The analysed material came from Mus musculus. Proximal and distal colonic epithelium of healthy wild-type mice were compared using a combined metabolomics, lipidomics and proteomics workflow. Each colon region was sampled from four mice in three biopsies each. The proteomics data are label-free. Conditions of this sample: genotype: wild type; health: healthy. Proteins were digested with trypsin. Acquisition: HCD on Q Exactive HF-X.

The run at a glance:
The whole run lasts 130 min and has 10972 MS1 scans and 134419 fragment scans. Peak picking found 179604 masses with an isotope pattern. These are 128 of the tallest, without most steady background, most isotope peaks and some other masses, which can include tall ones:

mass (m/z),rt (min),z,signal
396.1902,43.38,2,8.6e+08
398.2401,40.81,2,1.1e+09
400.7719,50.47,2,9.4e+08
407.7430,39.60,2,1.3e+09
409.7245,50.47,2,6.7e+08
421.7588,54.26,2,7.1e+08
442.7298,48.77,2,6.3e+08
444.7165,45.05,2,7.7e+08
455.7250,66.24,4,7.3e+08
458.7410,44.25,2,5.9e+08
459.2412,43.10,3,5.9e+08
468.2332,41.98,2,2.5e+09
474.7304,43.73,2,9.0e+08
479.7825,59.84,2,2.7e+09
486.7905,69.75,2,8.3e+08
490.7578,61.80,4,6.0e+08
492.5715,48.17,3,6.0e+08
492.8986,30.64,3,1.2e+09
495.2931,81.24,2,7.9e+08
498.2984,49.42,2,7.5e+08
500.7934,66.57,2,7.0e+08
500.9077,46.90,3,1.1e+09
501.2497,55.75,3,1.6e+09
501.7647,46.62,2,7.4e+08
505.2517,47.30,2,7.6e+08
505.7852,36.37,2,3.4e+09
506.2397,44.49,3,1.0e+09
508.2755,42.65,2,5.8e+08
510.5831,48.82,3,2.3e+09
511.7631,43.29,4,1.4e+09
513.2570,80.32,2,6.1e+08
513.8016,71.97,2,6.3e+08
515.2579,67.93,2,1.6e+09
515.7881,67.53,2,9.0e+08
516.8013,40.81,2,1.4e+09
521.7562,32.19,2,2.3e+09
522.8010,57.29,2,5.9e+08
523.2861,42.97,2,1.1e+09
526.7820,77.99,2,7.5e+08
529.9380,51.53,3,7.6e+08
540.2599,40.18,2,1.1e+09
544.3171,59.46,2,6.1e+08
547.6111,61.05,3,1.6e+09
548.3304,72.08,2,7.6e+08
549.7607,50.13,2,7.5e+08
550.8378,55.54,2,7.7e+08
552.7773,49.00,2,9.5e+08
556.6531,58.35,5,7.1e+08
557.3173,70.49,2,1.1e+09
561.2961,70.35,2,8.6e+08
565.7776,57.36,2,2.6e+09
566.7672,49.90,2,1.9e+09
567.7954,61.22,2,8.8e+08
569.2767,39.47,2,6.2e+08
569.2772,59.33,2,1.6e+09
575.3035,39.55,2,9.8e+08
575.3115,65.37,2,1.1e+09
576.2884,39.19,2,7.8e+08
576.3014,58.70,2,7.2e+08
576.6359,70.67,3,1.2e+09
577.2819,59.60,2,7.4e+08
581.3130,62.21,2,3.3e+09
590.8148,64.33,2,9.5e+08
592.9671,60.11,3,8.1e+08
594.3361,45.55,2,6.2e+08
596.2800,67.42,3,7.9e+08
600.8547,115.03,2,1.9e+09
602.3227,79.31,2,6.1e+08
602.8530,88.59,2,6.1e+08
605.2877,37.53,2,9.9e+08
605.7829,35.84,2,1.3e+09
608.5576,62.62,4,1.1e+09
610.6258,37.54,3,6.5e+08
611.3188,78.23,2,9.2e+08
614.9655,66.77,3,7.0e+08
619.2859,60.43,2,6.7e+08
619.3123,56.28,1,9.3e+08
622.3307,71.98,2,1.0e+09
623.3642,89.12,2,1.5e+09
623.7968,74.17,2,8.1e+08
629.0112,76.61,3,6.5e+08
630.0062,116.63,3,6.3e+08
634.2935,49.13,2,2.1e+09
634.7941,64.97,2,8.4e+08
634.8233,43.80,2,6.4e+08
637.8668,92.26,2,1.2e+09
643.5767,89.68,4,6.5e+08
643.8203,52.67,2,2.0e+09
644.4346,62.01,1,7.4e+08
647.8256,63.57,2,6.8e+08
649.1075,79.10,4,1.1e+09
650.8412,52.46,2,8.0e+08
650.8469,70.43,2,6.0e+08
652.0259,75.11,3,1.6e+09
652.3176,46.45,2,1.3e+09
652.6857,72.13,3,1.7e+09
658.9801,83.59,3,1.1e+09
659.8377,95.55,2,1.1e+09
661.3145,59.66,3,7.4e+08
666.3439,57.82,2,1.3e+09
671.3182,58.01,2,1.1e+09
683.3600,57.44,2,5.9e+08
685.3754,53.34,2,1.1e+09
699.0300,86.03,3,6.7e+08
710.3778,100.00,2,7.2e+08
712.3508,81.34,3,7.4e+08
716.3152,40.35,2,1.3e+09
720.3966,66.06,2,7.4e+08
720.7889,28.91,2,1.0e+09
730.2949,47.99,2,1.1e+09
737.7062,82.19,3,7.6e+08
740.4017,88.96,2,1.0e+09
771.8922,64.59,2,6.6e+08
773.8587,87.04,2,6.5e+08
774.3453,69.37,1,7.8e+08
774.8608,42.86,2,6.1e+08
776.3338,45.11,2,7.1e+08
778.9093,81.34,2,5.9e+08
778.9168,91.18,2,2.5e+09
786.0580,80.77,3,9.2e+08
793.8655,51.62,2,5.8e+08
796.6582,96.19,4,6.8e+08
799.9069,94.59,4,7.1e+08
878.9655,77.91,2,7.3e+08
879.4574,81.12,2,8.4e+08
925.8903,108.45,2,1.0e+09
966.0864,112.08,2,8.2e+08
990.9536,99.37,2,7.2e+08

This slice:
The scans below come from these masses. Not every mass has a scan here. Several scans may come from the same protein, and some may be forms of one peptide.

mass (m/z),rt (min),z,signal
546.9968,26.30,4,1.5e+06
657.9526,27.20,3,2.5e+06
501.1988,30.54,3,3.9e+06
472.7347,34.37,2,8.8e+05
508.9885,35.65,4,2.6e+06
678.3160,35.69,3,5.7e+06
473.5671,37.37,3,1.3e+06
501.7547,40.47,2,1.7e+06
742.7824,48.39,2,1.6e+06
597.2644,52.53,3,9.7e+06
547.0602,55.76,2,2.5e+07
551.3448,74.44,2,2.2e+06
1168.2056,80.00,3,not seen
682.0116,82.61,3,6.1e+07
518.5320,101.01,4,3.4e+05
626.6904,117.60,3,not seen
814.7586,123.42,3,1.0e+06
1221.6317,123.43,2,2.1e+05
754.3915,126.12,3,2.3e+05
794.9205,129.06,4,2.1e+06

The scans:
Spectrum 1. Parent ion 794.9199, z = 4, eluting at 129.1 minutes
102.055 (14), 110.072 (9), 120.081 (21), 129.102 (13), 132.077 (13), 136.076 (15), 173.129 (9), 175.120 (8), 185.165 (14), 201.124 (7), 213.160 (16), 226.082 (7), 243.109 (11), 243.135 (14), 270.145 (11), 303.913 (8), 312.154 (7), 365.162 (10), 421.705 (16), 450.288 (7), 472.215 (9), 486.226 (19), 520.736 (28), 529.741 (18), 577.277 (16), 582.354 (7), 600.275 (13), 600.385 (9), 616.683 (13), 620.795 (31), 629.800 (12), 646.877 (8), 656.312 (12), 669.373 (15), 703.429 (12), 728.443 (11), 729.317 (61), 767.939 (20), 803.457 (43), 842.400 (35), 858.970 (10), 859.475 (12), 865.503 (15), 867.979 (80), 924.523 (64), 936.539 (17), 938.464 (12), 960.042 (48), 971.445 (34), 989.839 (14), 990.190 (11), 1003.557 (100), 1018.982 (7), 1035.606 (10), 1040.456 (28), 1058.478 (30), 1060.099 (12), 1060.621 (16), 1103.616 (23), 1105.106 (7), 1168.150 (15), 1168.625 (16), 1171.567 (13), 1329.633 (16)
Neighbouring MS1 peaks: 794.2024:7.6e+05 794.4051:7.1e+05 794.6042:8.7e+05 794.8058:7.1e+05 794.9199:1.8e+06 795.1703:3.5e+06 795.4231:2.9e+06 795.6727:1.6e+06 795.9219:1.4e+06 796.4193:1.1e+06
First choice: RAEDQELESLSAIEAELEKVAHQLQALR
Estimated probability: 99%
Fragment assignments:
| m/z | ion |
|---|---|
| 175.12 | y1 |
| 600.39 | y5 |
| 728.44 | y6 |
| 865.50 | y7 |
| 936.54 | y8 |
| 1035.61 | y9 |
| 582.35 | y10^2 |
| 646.88 | y11^2 |
| 767.94 | y13^2 |
| 803.46 | y14^2 |
| 867.98 | y15^2 |
| 924.52 | y16^2 |
| 616.68 | y16^3 |
| 960.04 | y17^2 |
| 1003.56 | y18^2 |
| 669.37 | y18^3 |
| 1060.10 | y19^2 |
| 1103.62 | y20^2 |
| 472.22 | b4 |
| 600.28 | b5 |
| 729.32 | b6 |
| 365.16 | b6^2 |
| 842.40 | b7 |
| 421.71 | b7^2 |
| 971.45 | b8 |
| 486.23 | b8^2 |
| 1058.48 | b9 |
| 529.74 | b9^2 |
| 1171.57 | b10 |
| 629.80 | b11^2 |
| 1329.63 | b12 |
| 858.97 | y15-H2O^2 |
| 520.74 | b9-H2O^2 |
| 577.28 | b10-H2O^2 |
| 620.80 | b11-H2O^2 |
| 656.31 | b12-H2O^2 |
| 173.13 | int SL-CO |
| 201.12 | int SL |
| 243.14 | int EL |
| 102.06 | immonium E |
| 110.07 | immonium H |
| 859.48 | y15-H2O^2 iso1 |

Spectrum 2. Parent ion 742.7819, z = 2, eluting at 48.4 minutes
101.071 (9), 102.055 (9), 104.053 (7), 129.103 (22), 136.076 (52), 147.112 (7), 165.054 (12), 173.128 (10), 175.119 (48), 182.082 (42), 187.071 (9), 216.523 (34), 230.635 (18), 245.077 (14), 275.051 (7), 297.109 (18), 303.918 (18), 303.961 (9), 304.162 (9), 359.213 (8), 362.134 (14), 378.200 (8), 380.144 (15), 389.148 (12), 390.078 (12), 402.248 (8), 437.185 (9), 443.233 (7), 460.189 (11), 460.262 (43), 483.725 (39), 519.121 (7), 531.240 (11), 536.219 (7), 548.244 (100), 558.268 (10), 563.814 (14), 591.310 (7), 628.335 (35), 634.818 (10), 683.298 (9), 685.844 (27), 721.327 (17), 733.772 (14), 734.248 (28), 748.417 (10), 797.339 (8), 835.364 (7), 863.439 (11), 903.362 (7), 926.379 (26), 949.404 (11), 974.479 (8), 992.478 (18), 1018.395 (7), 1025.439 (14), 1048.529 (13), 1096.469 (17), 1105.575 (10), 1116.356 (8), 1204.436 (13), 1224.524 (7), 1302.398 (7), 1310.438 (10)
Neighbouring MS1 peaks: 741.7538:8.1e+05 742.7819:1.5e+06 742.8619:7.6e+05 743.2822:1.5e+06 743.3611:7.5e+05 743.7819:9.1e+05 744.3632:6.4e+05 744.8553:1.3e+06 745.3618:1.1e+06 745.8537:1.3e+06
First choice: C(+39.99)MDENNYDRER
Estimated probability: 70%
Competing matches: other [30%]
Fragment assignments:
| m/z | ion |
|---|---|
| 175.12 | y1 |
| 304.16 | y2 |
| 460.26 | y3 |
| 483.73 | y7^2 |
| 548.24 | y8^2 |
| 275.05 | b2 |
| 390.08 | b3 |
| 519.12 | b4 |
| 1310.44 | b10 |
| 443.23 | y3-NH3 |
| 558.27 | y4-NH3 |
| 721.33 | y5-NH3 |
| 835.36 | y6-NH3 |
| 949.40 | y7-NH3 |
| 733.77 | p-H2O^2 |
| 102.06 | immonium E |
| 104.05 | immonium M |
| 136.08 | immonium Y |

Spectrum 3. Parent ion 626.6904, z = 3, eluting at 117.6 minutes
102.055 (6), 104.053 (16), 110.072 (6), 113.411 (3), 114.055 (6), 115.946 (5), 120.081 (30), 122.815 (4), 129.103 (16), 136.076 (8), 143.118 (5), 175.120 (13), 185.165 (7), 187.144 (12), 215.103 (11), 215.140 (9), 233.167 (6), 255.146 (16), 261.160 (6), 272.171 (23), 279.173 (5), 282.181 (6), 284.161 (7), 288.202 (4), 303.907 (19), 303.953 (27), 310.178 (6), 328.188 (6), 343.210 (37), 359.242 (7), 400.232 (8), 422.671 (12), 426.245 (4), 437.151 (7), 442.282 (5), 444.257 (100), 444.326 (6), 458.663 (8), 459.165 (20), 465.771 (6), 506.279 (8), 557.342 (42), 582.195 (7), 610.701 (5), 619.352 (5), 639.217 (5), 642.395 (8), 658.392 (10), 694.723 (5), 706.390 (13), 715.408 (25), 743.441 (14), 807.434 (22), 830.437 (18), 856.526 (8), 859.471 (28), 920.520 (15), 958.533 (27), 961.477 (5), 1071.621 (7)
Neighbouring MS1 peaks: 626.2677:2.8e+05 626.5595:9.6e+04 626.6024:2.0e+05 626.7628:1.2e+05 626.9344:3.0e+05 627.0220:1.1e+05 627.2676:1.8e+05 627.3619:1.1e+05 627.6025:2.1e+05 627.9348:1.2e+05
First choice: VLDRLDFVLTSLM(+15.99)ALR
Estimated probability: 99%
Fragment assignments:
| m/z | ion |
|---|---|
| 175.12 | y1 |
| 288.20 | y2 |
| 359.24 | y3 |
| 506.28 | y4 |
| 619.35 | y5 |
| 310.18 | y5^2 |
| 706.39 | y6 |
| 807.43 | y7 |
| 920.52 | y8 |
| 328.19 | b3 |
| 859.47 | b7 |
| 958.53 | b8 |
| 1071.62 | b9 |
| 642.40 | y6-CH4SO |
| 743.44 | y7-CH4SO |
| 856.53 | y8-CH4SO |
| 185.17 | a2 |
| 104.05 | immonium M |
| 120.08 | immonium F |

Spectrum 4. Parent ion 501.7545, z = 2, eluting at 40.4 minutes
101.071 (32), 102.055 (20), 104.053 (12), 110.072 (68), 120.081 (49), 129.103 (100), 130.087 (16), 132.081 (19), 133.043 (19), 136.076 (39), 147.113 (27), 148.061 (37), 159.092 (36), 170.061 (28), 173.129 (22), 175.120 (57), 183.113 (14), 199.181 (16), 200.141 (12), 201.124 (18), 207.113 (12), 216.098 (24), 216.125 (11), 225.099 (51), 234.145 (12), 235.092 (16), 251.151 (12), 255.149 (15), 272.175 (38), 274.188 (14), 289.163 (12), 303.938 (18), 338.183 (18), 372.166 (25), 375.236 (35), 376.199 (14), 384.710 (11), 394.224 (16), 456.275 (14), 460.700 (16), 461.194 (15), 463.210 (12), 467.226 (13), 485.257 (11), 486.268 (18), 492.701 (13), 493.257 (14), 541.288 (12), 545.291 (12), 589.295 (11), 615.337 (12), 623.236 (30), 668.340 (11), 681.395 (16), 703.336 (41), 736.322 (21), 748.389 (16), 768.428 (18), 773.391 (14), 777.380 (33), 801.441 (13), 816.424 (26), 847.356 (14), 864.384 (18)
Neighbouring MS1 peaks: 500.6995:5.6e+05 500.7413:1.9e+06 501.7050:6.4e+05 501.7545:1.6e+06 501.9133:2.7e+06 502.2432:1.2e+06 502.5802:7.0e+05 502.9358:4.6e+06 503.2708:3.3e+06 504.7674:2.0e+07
First choice: WIRPQSSE
Estimated probability: 99%
Fragment assignments:
| m/z | ion |
|---|---|
| 148.06 | y1 |
| 235.09 | y2 |
| 703.34 | y6 |
| 816.42 | y7 |
| 456.28 | b3 |
| 681.40 | b5 |
| 768.43 | b6 |
| 384.71 | b6^2 |
| 376.20 | b6-NH3^2 |
| 272.18 | a2 |
| 101.07 | immonium Q |
| 102.06 | immonium E |
| 159.09 | immonium W |

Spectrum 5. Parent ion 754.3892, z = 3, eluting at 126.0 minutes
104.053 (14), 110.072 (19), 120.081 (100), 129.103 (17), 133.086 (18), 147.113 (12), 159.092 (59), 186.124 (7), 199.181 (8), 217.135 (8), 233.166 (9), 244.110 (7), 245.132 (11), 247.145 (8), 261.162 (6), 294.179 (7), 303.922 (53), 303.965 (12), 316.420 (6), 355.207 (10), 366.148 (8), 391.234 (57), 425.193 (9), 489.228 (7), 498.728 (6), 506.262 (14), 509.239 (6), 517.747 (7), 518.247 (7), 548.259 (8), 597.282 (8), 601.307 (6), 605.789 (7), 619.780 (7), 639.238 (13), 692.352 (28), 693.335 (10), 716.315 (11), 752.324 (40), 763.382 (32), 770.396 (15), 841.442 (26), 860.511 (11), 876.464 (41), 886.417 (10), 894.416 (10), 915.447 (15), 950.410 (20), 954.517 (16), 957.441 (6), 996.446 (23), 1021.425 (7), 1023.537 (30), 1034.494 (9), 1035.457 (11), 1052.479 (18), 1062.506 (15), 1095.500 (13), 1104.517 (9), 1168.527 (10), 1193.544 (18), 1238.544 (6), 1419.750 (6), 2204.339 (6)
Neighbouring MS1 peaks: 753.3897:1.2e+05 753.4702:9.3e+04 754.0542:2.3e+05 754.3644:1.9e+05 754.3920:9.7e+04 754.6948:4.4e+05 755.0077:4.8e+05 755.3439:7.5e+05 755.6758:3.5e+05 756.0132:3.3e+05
First choice: DSNKLVEEFMLLANMAVAHK with an M+1 precursor
Estimated probability: 90%
Fragment assignments:
| m/z | ion |
|---|---|
| 147.11 | y1 |
| 355.21 | y3 |
| 770.40 | y7 |
| 841.44 | y8 |
| 954.52 | y9 |
| 915.45 | b8 |
| 1062.51 | b9 |
| 1193.54 | b10 |
| 597.28 | b10^2 |
| 129.10 | y1-H2O |
| 104.05 | immonium M |
| 110.07 | immonium H |
| 120.08 | immonium F |

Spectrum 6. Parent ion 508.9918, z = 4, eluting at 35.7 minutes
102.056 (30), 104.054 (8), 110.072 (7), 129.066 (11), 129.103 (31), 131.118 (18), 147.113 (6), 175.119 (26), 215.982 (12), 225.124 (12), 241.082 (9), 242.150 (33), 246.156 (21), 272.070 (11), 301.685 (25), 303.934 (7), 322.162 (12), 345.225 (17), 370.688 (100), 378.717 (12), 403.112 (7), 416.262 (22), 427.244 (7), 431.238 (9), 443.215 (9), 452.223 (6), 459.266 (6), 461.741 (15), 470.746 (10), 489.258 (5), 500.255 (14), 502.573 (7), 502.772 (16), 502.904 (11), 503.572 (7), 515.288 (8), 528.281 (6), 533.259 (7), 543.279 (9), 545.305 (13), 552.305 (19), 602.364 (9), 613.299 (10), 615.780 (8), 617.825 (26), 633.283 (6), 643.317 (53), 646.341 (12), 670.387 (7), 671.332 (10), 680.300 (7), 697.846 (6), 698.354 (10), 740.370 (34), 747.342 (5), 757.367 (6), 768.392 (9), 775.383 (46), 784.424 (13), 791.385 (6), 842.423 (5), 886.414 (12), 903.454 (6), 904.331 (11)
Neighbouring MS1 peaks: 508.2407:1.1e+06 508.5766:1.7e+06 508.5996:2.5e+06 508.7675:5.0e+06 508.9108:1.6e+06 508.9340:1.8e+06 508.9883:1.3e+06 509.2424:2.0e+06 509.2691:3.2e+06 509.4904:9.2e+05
First choice: AKQEEKEEEEEEEAVAR
Estimated probability: 90%
Fragment assignments:
| m/z | ion |
|---|---|
| 175.12 | y1 |
| 246.16 | y2 |
| 345.23 | y3 |
| 416.26 | y4 |
| 545.31 | y5 |
| 615.78 | b10^2 |
| 680.30 | b11^2 |
| 528.28 | y5-NH3 |
| 102.06 | immonium E |

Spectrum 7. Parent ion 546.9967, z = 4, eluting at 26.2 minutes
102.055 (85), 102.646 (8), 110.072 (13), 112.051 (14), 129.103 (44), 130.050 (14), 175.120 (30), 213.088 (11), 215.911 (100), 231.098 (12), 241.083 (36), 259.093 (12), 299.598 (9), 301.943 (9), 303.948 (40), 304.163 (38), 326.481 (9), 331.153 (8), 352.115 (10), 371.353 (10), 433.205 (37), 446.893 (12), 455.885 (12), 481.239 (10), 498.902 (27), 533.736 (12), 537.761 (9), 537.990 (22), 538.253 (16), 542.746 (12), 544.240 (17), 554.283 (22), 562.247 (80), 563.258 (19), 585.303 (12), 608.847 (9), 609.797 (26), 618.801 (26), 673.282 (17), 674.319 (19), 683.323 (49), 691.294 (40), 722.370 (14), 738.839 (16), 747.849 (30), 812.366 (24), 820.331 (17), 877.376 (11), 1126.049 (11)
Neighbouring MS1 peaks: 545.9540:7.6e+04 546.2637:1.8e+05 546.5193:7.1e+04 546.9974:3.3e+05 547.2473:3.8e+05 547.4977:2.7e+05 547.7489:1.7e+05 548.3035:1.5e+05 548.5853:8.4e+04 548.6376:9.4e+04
First choice: GRELEHKQEEEEEEEER
Estimated probability: 99%
Fragment assignments:
| m/z | ion |
|---|---|
| 175.12 | y1 |
| 304.16 | y2 |
| 433.21 | y3 |
| 562.25 | y4 |
| 691.29 | y5 |
| 820.33 | y6 |
| 585.30 | b5 |
| 722.37 | b6 |
| 554.28 | b9^2 |
| 618.80 | b10^2 |
| 683.32 | b11^2 |
| 455.89 | b11^3 |
| 747.85 | b12^2 |
| 498.90 | b12^3 |
| 812.37 | b13^2 |
| 544.24 | y4-H2O |
| 673.28 | y5-H2O |
| 481.24 | b8-NH3^2 |
| 609.80 | b10-H2O^2 |
| 674.32 | b11-H2O^2 |
| 738.84 | b12-H2O^2 |
| 542.75 | p-NH3^4 |
| 231.10 | int EE-CO |
| 241.08 | int EE-H2O |
| 259.09 | int EE |
| 102.06 | immonium E |
| 110.07 | immonium H |

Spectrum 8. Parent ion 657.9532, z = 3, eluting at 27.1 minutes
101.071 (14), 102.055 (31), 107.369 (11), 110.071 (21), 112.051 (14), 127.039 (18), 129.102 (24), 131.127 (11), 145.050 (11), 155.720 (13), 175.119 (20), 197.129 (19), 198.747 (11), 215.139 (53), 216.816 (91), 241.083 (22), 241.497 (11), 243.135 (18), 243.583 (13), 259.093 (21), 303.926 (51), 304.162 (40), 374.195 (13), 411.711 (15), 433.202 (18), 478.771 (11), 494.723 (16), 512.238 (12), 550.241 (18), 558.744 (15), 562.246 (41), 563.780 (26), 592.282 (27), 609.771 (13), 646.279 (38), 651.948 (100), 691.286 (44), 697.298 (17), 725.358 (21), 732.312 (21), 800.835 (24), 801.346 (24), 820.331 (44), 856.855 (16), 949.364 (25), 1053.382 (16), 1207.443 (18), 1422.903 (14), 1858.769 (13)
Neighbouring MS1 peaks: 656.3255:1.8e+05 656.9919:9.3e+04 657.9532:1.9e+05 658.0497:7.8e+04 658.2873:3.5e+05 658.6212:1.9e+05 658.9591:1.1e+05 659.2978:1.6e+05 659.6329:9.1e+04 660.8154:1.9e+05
Relative to scan 7, the neutral mass is about 213.12 Da lighter. Shared peaks include that scan's y1, y2, y3, y4, y5 and y6. Moved by the same mass, divided by the ion's charge: that scan's b10^2 to 512.24 (b8^2 here).
First choice: ELEHKQEEEEEEEER
Estimated probability: 99%
Fragment assignments:
| m/z | ion |
|---|---|
| 175.12 | y1 |
| 304.16 | y2 |
| 433.20 | y3 |
| 562.25 | y4 |
| 691.29 | y5 |
| 820.33 | y6 |
| 949.36 | y7 |
| 1207.44 | y9 |
| 732.31 | y11^2 |
| 800.84 | y12^2 |
| 243.14 | b2 |
| 512.24 | b8^2 |
| 856.86 | y13-NH3^2 |
| 374.20 | b6-H2O^2 |
| 697.30 | b11-NH3^2 |
| 102.06 | a1 |
| 215.14 | a2 |
| 651.95 | p-H2O^3 |
| 241.08 | int EE-H2O |
| 259.09 | int EE |
| 101.07 | immonium Q |
| 110.07 | immonium H |

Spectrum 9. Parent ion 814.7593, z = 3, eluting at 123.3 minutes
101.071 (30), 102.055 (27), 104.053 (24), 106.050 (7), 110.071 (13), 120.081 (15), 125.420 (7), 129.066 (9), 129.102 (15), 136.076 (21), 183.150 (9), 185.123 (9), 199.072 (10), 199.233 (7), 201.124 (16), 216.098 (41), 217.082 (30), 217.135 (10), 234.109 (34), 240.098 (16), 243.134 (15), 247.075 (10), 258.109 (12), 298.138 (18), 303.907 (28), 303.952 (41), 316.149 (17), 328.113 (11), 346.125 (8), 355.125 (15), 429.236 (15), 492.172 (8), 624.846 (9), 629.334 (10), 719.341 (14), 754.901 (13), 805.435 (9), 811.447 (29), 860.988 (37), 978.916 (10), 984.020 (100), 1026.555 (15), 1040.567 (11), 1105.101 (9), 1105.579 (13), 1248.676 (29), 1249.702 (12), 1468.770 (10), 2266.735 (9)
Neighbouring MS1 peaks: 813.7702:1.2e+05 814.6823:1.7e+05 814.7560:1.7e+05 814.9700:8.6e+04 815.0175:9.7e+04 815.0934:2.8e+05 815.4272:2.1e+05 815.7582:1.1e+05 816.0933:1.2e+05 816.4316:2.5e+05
First choice: DSLLQALKEIHPYLVMDLEQS
Estimated probability: 99%
Fragment assignments:
| m/z | ion |
|---|---|
| 106.05 | y1 |
| 234.11 | y2 |
| 316.15 | b3 |
| 429.24 | b4 |
| 1248.68 | b11 |
| 624.85 | b11^2 |
| 754.90 | b13^2 |
| 811.45 | b14^2 |
| 860.99 | b15^2 |
| 984.02 | b17^2 |
| 1040.57 | b18^2 |
| 1105.10 | b19^2 |
| 216.10 | y2-H2O |
| 217.08 | y2-NH3 |
| 346.13 | y3-NH3 |
| 298.14 | b3-H2O |
| 201.12 | int SL |
| 240.10 | int EQ-H2O |
| 243.13 | int EI |
| 247.08 | int MD |
| 258.11 | int EQ |
| 719.34 | int PYLVMD |
| 101.07 | immonium Q |
| 102.06 | immonium E |
| 104.05 | immonium M |
| 110.07 | immonium H |
| 136.08 | immonium Y |

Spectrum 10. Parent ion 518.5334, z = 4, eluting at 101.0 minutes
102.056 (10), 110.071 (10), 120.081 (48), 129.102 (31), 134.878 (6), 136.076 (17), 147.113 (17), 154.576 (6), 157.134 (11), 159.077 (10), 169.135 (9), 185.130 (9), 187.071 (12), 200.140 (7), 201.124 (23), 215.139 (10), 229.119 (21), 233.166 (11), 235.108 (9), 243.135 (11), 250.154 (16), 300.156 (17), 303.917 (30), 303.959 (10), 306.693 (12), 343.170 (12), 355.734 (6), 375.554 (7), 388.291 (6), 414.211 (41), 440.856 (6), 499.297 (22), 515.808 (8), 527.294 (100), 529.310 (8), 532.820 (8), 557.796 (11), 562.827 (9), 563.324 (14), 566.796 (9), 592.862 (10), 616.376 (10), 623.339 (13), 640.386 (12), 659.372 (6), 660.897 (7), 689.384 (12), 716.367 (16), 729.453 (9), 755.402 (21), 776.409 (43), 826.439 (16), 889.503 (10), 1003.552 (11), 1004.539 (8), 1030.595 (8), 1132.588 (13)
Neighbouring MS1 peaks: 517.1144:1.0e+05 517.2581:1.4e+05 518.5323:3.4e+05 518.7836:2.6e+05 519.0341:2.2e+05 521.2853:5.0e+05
First choice: ARDAILDALENLSGDELKK
Estimated probability: 99%
Fragment assignments:
| m/z | ion |
|---|---|
| 147.11 | y1 |
| 388.29 | y3 |
| 689.38 | y6 |
| 776.41 | y7 |
| 889.50 | y8 |
| 1003.55 | y9 |
| 1132.59 | y10 |
| 566.80 | y10^2 |
| 623.34 | y11^2 |
| 716.37 | y13^2 |
| 343.17 | b3 |
| 414.21 | b4 |
| 527.29 | b5 |
| 640.39 | b6 |
| 755.40 | b7 |
| 826.44 | b8 |
| 129.10 | y1-H2O |
| 557.80 | y10-H2O^2 |
| 499.30 | a5 |
| 157.13 | int AI-CO |
| 159.08 | int DA-CO |
| 185.13 | int AI |
| 187.07 | int DA |
| 201.12 | int LS |
| 215.14 | int LE-CO |
| 229.12 | int LD |
| 243.14 | int LE |
| 300.16 | int DAI |
| 102.06 | immonium E |

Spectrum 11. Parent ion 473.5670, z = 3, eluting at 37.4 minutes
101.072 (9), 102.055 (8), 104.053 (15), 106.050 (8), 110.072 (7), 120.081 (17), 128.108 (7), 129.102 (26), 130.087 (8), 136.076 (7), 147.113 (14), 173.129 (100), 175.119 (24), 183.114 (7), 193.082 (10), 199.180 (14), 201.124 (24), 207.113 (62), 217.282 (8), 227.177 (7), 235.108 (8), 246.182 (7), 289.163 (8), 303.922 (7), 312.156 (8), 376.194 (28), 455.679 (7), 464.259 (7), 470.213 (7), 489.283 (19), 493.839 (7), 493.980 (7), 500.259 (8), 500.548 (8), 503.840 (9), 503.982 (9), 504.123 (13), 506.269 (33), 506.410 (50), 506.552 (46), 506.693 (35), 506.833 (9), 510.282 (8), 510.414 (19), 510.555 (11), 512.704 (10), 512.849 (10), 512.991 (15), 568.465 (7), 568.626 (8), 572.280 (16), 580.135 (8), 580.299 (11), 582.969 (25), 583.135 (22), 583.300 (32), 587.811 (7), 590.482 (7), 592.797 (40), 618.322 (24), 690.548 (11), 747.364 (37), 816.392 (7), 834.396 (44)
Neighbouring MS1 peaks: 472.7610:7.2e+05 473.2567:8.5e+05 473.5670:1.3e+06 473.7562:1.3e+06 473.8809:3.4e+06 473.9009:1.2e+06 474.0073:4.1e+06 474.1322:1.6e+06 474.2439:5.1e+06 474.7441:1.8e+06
First choice: SFANDDRHVMVK
Estimated probability: 90%
Fragment assignments:
| m/z | ion |
|---|---|
| 147.11 | y1 |
| 246.18 | y2 |
| 500.26 | y8^2 |
| 592.80 | y10^2 |
| 235.11 | b2 |
| 129.10 | y1-H2O |
| 130.09 | y1-NH3 |
| 207.11 | a2 |
| 104.05 | immonium M |
| 110.07 | immonium H |
| 120.08 | immonium F |
Probable second peptide in the scan: LSEELSGGR/2 at m/z 474.24, with y1 175.12, b2 201.12, y3 289.16, y4 376.19, y5 489.28, y6 618.32, y7 747.36, y8 834.40

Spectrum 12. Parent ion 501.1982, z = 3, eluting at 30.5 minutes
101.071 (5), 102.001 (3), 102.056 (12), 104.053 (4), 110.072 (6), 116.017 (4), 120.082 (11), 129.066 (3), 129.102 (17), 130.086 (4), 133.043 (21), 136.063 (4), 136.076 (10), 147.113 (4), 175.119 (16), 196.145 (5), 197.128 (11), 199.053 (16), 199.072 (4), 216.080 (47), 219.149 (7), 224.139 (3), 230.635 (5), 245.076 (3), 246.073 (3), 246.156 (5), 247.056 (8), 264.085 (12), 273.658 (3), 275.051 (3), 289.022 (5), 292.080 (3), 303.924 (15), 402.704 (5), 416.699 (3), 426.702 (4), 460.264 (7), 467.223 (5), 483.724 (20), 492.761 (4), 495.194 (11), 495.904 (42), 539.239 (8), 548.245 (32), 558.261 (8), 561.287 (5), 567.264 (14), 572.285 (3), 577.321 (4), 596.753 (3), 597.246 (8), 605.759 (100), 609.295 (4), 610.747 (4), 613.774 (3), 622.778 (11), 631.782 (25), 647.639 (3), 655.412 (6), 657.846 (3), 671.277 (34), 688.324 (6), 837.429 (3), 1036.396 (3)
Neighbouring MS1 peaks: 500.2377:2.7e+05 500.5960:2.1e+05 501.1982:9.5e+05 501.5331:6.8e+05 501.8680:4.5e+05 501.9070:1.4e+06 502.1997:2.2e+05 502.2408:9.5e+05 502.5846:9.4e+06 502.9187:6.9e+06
First choice: C(+57.02)MDENNYDRER
Estimated probability: 99%
Fragment assignments:
| m/z | ion |
|---|---|
| 175.12 | y1 |
| 460.26 | y3 |
| 230.64 | y3^2 |
| 426.70 | y6^2 |
| 483.72 | y7^2 |
| 548.25 | y8^2 |
| 605.76 | y9^2 |
| 671.28 | y10^2 |
| 292.08 | b2 |
| 558.26 | y4-NH3 |
| 539.24 | y8-H2O^2 |
| 596.75 | y9-H2O^2 |
| 597.25 | y9-NH3^2 |
| 133.04 | a1 |
| 264.09 | a2 |
| 495.19 | p-H2O^3 |
| 245.08 | int DE |
| 102.06 | immonium E |
| 104.05 | immonium M |
| 136.08 | immonium Y |

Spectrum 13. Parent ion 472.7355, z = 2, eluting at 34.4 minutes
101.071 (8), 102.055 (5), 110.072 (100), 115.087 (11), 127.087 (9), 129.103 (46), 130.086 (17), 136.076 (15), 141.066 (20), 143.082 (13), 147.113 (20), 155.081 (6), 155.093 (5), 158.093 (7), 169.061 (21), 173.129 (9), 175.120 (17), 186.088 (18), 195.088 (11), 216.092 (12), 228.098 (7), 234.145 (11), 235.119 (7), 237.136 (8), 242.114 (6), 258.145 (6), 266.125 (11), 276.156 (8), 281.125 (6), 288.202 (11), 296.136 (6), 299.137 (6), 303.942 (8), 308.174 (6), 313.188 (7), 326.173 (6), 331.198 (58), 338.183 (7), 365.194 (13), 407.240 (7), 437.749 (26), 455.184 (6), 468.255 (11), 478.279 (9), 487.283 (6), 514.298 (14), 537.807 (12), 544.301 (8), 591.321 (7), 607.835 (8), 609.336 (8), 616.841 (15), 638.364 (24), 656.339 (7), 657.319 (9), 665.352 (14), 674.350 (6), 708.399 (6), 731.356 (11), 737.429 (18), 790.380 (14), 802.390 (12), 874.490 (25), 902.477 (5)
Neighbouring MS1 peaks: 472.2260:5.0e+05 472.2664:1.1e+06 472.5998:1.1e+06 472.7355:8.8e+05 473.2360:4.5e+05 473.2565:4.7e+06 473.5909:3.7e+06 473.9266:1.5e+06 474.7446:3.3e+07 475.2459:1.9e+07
First choice: AAAGC(+57.02)PELR
Estimated probability: 90%
Fragment assignments:
| m/z | ion |
|---|---|
| 175.12 | y1 |
| 288.20 | y2 |
| 514.30 | y4 |
| 731.36 | y6 |
| 802.39 | y7 |
| 143.08 | b2 |
| 158.09 | y1-NH3 |
| 115.09 | a2 |
| 102.06 | immonium E |
Probable second peptide in the scan: ANGTTVHVGIHPSK/3 at m/z 473.26, with y1 147.11, b2 186.09, y2 234.15, y3 331.20, y4 468.26, y6 638.36, y7 737.43, y8 874.49

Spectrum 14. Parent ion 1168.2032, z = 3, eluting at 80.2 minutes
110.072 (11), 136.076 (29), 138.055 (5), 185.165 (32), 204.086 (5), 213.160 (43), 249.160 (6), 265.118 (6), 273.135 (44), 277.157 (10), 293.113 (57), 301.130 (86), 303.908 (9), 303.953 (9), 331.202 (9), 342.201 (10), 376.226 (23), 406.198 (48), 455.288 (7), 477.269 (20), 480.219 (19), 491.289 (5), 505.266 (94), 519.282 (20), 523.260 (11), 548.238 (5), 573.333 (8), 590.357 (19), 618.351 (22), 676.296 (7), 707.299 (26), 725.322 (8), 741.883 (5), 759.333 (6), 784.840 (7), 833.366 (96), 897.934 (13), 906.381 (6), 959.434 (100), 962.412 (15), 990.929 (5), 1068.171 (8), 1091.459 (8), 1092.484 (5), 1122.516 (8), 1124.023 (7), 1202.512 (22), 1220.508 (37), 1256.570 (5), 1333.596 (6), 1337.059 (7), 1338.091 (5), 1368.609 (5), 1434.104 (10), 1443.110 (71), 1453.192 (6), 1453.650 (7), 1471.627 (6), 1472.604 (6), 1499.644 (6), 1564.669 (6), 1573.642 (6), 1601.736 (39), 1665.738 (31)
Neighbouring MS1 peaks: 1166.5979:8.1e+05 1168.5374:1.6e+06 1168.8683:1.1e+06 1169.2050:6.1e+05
First choice: VLYEIPDTYAQTEGGAEPPGPDAGDPHSDFNSR
Estimated probability: 90%
Fragment assignments:
| m/z | ion |
|---|---|
| 523.26 | y4 |
| 725.32 | y6 |
| 959.43 | y8 |
| 480.22 | y8^2 |
| 1202.51 | y11 |
| 1471.63 | y14 |
| 784.84 | y15^2 |
| 1665.74 | y16 |
| 833.37 | y16^2 |
| 1337.06 | y26^2 |
| 1443.11 | y28^2 |
| 1499.64 | y29^2 |
| 213.16 | b2 |
| 376.23 | b3 |
| 505.27 | b4 |
| 618.35 | b5 |
| 707.30 | y6-H2O |
| 1434.10 | y28-H2O^2 |
| 185.17 | a2 |
| 477.27 | a4 |
| 590.36 | a5 |
| 249.16 | int LY-CO |
| 265.12 | int TY |
| 277.16 | int LY |
| 293.11 | int YE |
| 406.20 | int LYE |
| 519.28 | int LYEI |
| 548.24 | int PDTYA |
| 676.30 | int PDTYAQ |
| 110.07 | immonium H |
| 136.08 | immonium Y |

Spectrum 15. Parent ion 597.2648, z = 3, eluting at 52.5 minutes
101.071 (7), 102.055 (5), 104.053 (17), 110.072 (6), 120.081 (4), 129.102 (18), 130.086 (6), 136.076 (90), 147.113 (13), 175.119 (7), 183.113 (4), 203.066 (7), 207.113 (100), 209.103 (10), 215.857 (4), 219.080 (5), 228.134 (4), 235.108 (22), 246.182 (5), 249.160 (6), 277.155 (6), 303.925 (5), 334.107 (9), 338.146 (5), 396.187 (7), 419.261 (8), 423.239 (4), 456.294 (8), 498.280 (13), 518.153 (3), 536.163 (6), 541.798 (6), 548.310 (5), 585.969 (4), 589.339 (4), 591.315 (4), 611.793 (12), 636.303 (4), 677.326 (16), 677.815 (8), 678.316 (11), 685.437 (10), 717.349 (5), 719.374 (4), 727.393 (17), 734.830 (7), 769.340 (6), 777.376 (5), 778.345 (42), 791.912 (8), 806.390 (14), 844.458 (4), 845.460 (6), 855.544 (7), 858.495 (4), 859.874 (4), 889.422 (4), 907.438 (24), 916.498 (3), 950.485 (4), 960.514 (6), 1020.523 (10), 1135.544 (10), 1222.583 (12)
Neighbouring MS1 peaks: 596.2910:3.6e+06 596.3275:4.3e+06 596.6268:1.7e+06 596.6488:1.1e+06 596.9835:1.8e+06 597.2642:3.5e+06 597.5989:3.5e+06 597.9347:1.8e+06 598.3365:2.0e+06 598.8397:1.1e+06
First choice: AYSDMSDLTEEESGKK
Estimated probability: 99%
Fragment assignments:
| m/z | ion |
|---|---|
| 147.11 | y1 |
| 419.26 | y4 |
| 548.31 | y5 |
| 806.39 | y7 |
| 907.44 | y8 |
| 1020.52 | y9 |
| 1135.54 | y10 |
| 1222.58 | y11 |
| 611.79 | y11^2 |
| 734.83 | y13^2 |
| 778.35 | y14^2 |
| 859.87 | y15^2 |
| 235.11 | b2 |
| 129.10 | y1-H2O |
| 130.09 | y1-NH3 |
| 889.42 | y8-H2O |
| 769.34 | y14-H2O^2 |
| 207.11 | a2 |
| 203.07 | int SD |
| 219.08 | int MS |
| 334.11 | int SDM |
| 102.06 | immonium E |
| 104.05 | immonium M |
| 136.08 | immonium Y |

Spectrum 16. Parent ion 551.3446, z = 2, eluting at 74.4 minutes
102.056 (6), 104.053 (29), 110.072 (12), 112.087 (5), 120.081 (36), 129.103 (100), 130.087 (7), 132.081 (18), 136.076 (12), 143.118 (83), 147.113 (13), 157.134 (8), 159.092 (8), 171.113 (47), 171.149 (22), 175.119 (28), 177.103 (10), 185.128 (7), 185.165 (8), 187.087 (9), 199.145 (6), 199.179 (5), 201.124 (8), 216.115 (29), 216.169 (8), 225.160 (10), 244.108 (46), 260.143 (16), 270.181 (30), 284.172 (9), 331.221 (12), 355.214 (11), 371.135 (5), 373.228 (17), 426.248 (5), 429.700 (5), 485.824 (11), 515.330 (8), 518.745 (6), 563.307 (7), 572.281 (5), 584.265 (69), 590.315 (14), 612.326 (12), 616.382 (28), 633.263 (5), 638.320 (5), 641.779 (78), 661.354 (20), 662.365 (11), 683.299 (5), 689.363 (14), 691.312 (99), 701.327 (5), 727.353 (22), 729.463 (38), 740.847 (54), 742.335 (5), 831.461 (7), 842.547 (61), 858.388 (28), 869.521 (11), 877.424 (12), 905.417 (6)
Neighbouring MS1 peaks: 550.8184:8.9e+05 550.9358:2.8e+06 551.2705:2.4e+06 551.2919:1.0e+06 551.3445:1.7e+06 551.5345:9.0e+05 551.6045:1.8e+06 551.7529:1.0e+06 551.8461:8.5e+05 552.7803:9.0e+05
First choice: MKLLTVQLR
Estimated probability: 99%
Fragment assignments:
| m/z | ion |
|---|---|
| 175.12 | y1 |
| 515.33 | y4 |
| 616.38 | y5 |
| 729.46 | y6 |
| 842.55 | y7 |
| 485.82 | y8^2 |
| 260.14 | b2 |
| 373.23 | b3 |
| 355.21 | b3-H2O |
| 104.05 | immonium M |
| 112.09 | immonium R-NH3 |
Probable second peptide in the scan: GWMDWAAHK/2 at m/z 551.25, with y1 147.11, b2 244.11, y2 284.17, y4 426.25, y5 612.33, y6 727.35, y7 858.39

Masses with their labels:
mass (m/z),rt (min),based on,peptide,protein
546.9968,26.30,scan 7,GRELEHKQEEEEEEEER,Chga
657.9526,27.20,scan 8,ELEHKQEEEEEEEER,Chga
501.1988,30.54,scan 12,C(+57.02)MDENNYDRER,Chchd7
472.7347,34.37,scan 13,AAAGC(+57.02)PELR,Fbxl8
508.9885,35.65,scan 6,AKQEEKEEEEEEEAVAR,Chga
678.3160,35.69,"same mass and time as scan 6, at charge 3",AKQEEKEEEEEEEAVAR,Chga
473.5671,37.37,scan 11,SFANDDRHVMVK,Strbp
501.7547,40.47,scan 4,WIRPQSSE,Zc3h14
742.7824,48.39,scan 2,C(+39.99)MDENNYDRER (uncertain),"Chchd7, if the peptide is right"
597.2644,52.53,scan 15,AYSDMSDLTEEESGKK,Rmdn3
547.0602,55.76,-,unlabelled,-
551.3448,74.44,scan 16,MKLLTVQLR,Pycard
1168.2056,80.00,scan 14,VLYEIPDTYAQTEGGAEPPGPDAGDPHSDFNSR,Prr15l
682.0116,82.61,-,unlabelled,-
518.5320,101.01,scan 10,ARDAILDALENLSGDELKK,Pycard
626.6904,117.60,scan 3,VLDRLDFVLTSLM(+15.99)ALR,Rmdn3
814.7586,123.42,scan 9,DSLLQALKEIHPYLVMDLEQS,Pycard
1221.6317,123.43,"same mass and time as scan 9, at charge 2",DSLLQALKEIHPYLVMDLEQS,Pycard
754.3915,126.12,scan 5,DSNKLVEEFMLLANMAVAHK with an M+1 precursor,Dis3l2
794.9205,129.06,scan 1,RAEDQELESLSAIEAELEKVAHQLQALR,Chga

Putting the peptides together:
- Scans 1, 6, 7 and 8: 4 peptides of Chromogranin-A (Chga, P26339). These scans cover residues 233-249, 332-348 and 434-461 of its 463 residues.
- Scans 3 and 15: 2 peptides of Regulator of microtubule dynamics protein 3 (Rmdn3, Q3UJU9). These scans cover residues 90-105 and 284-299 of its 470 residues.
- Scans 9, 10 and 16: 3 peptides of Apoptosis-associated speck-like protein containing a CARD (Pycard, Q9EPB4). These scans cover residues 4-22, 25-33 and 173-193 of its 193 residues.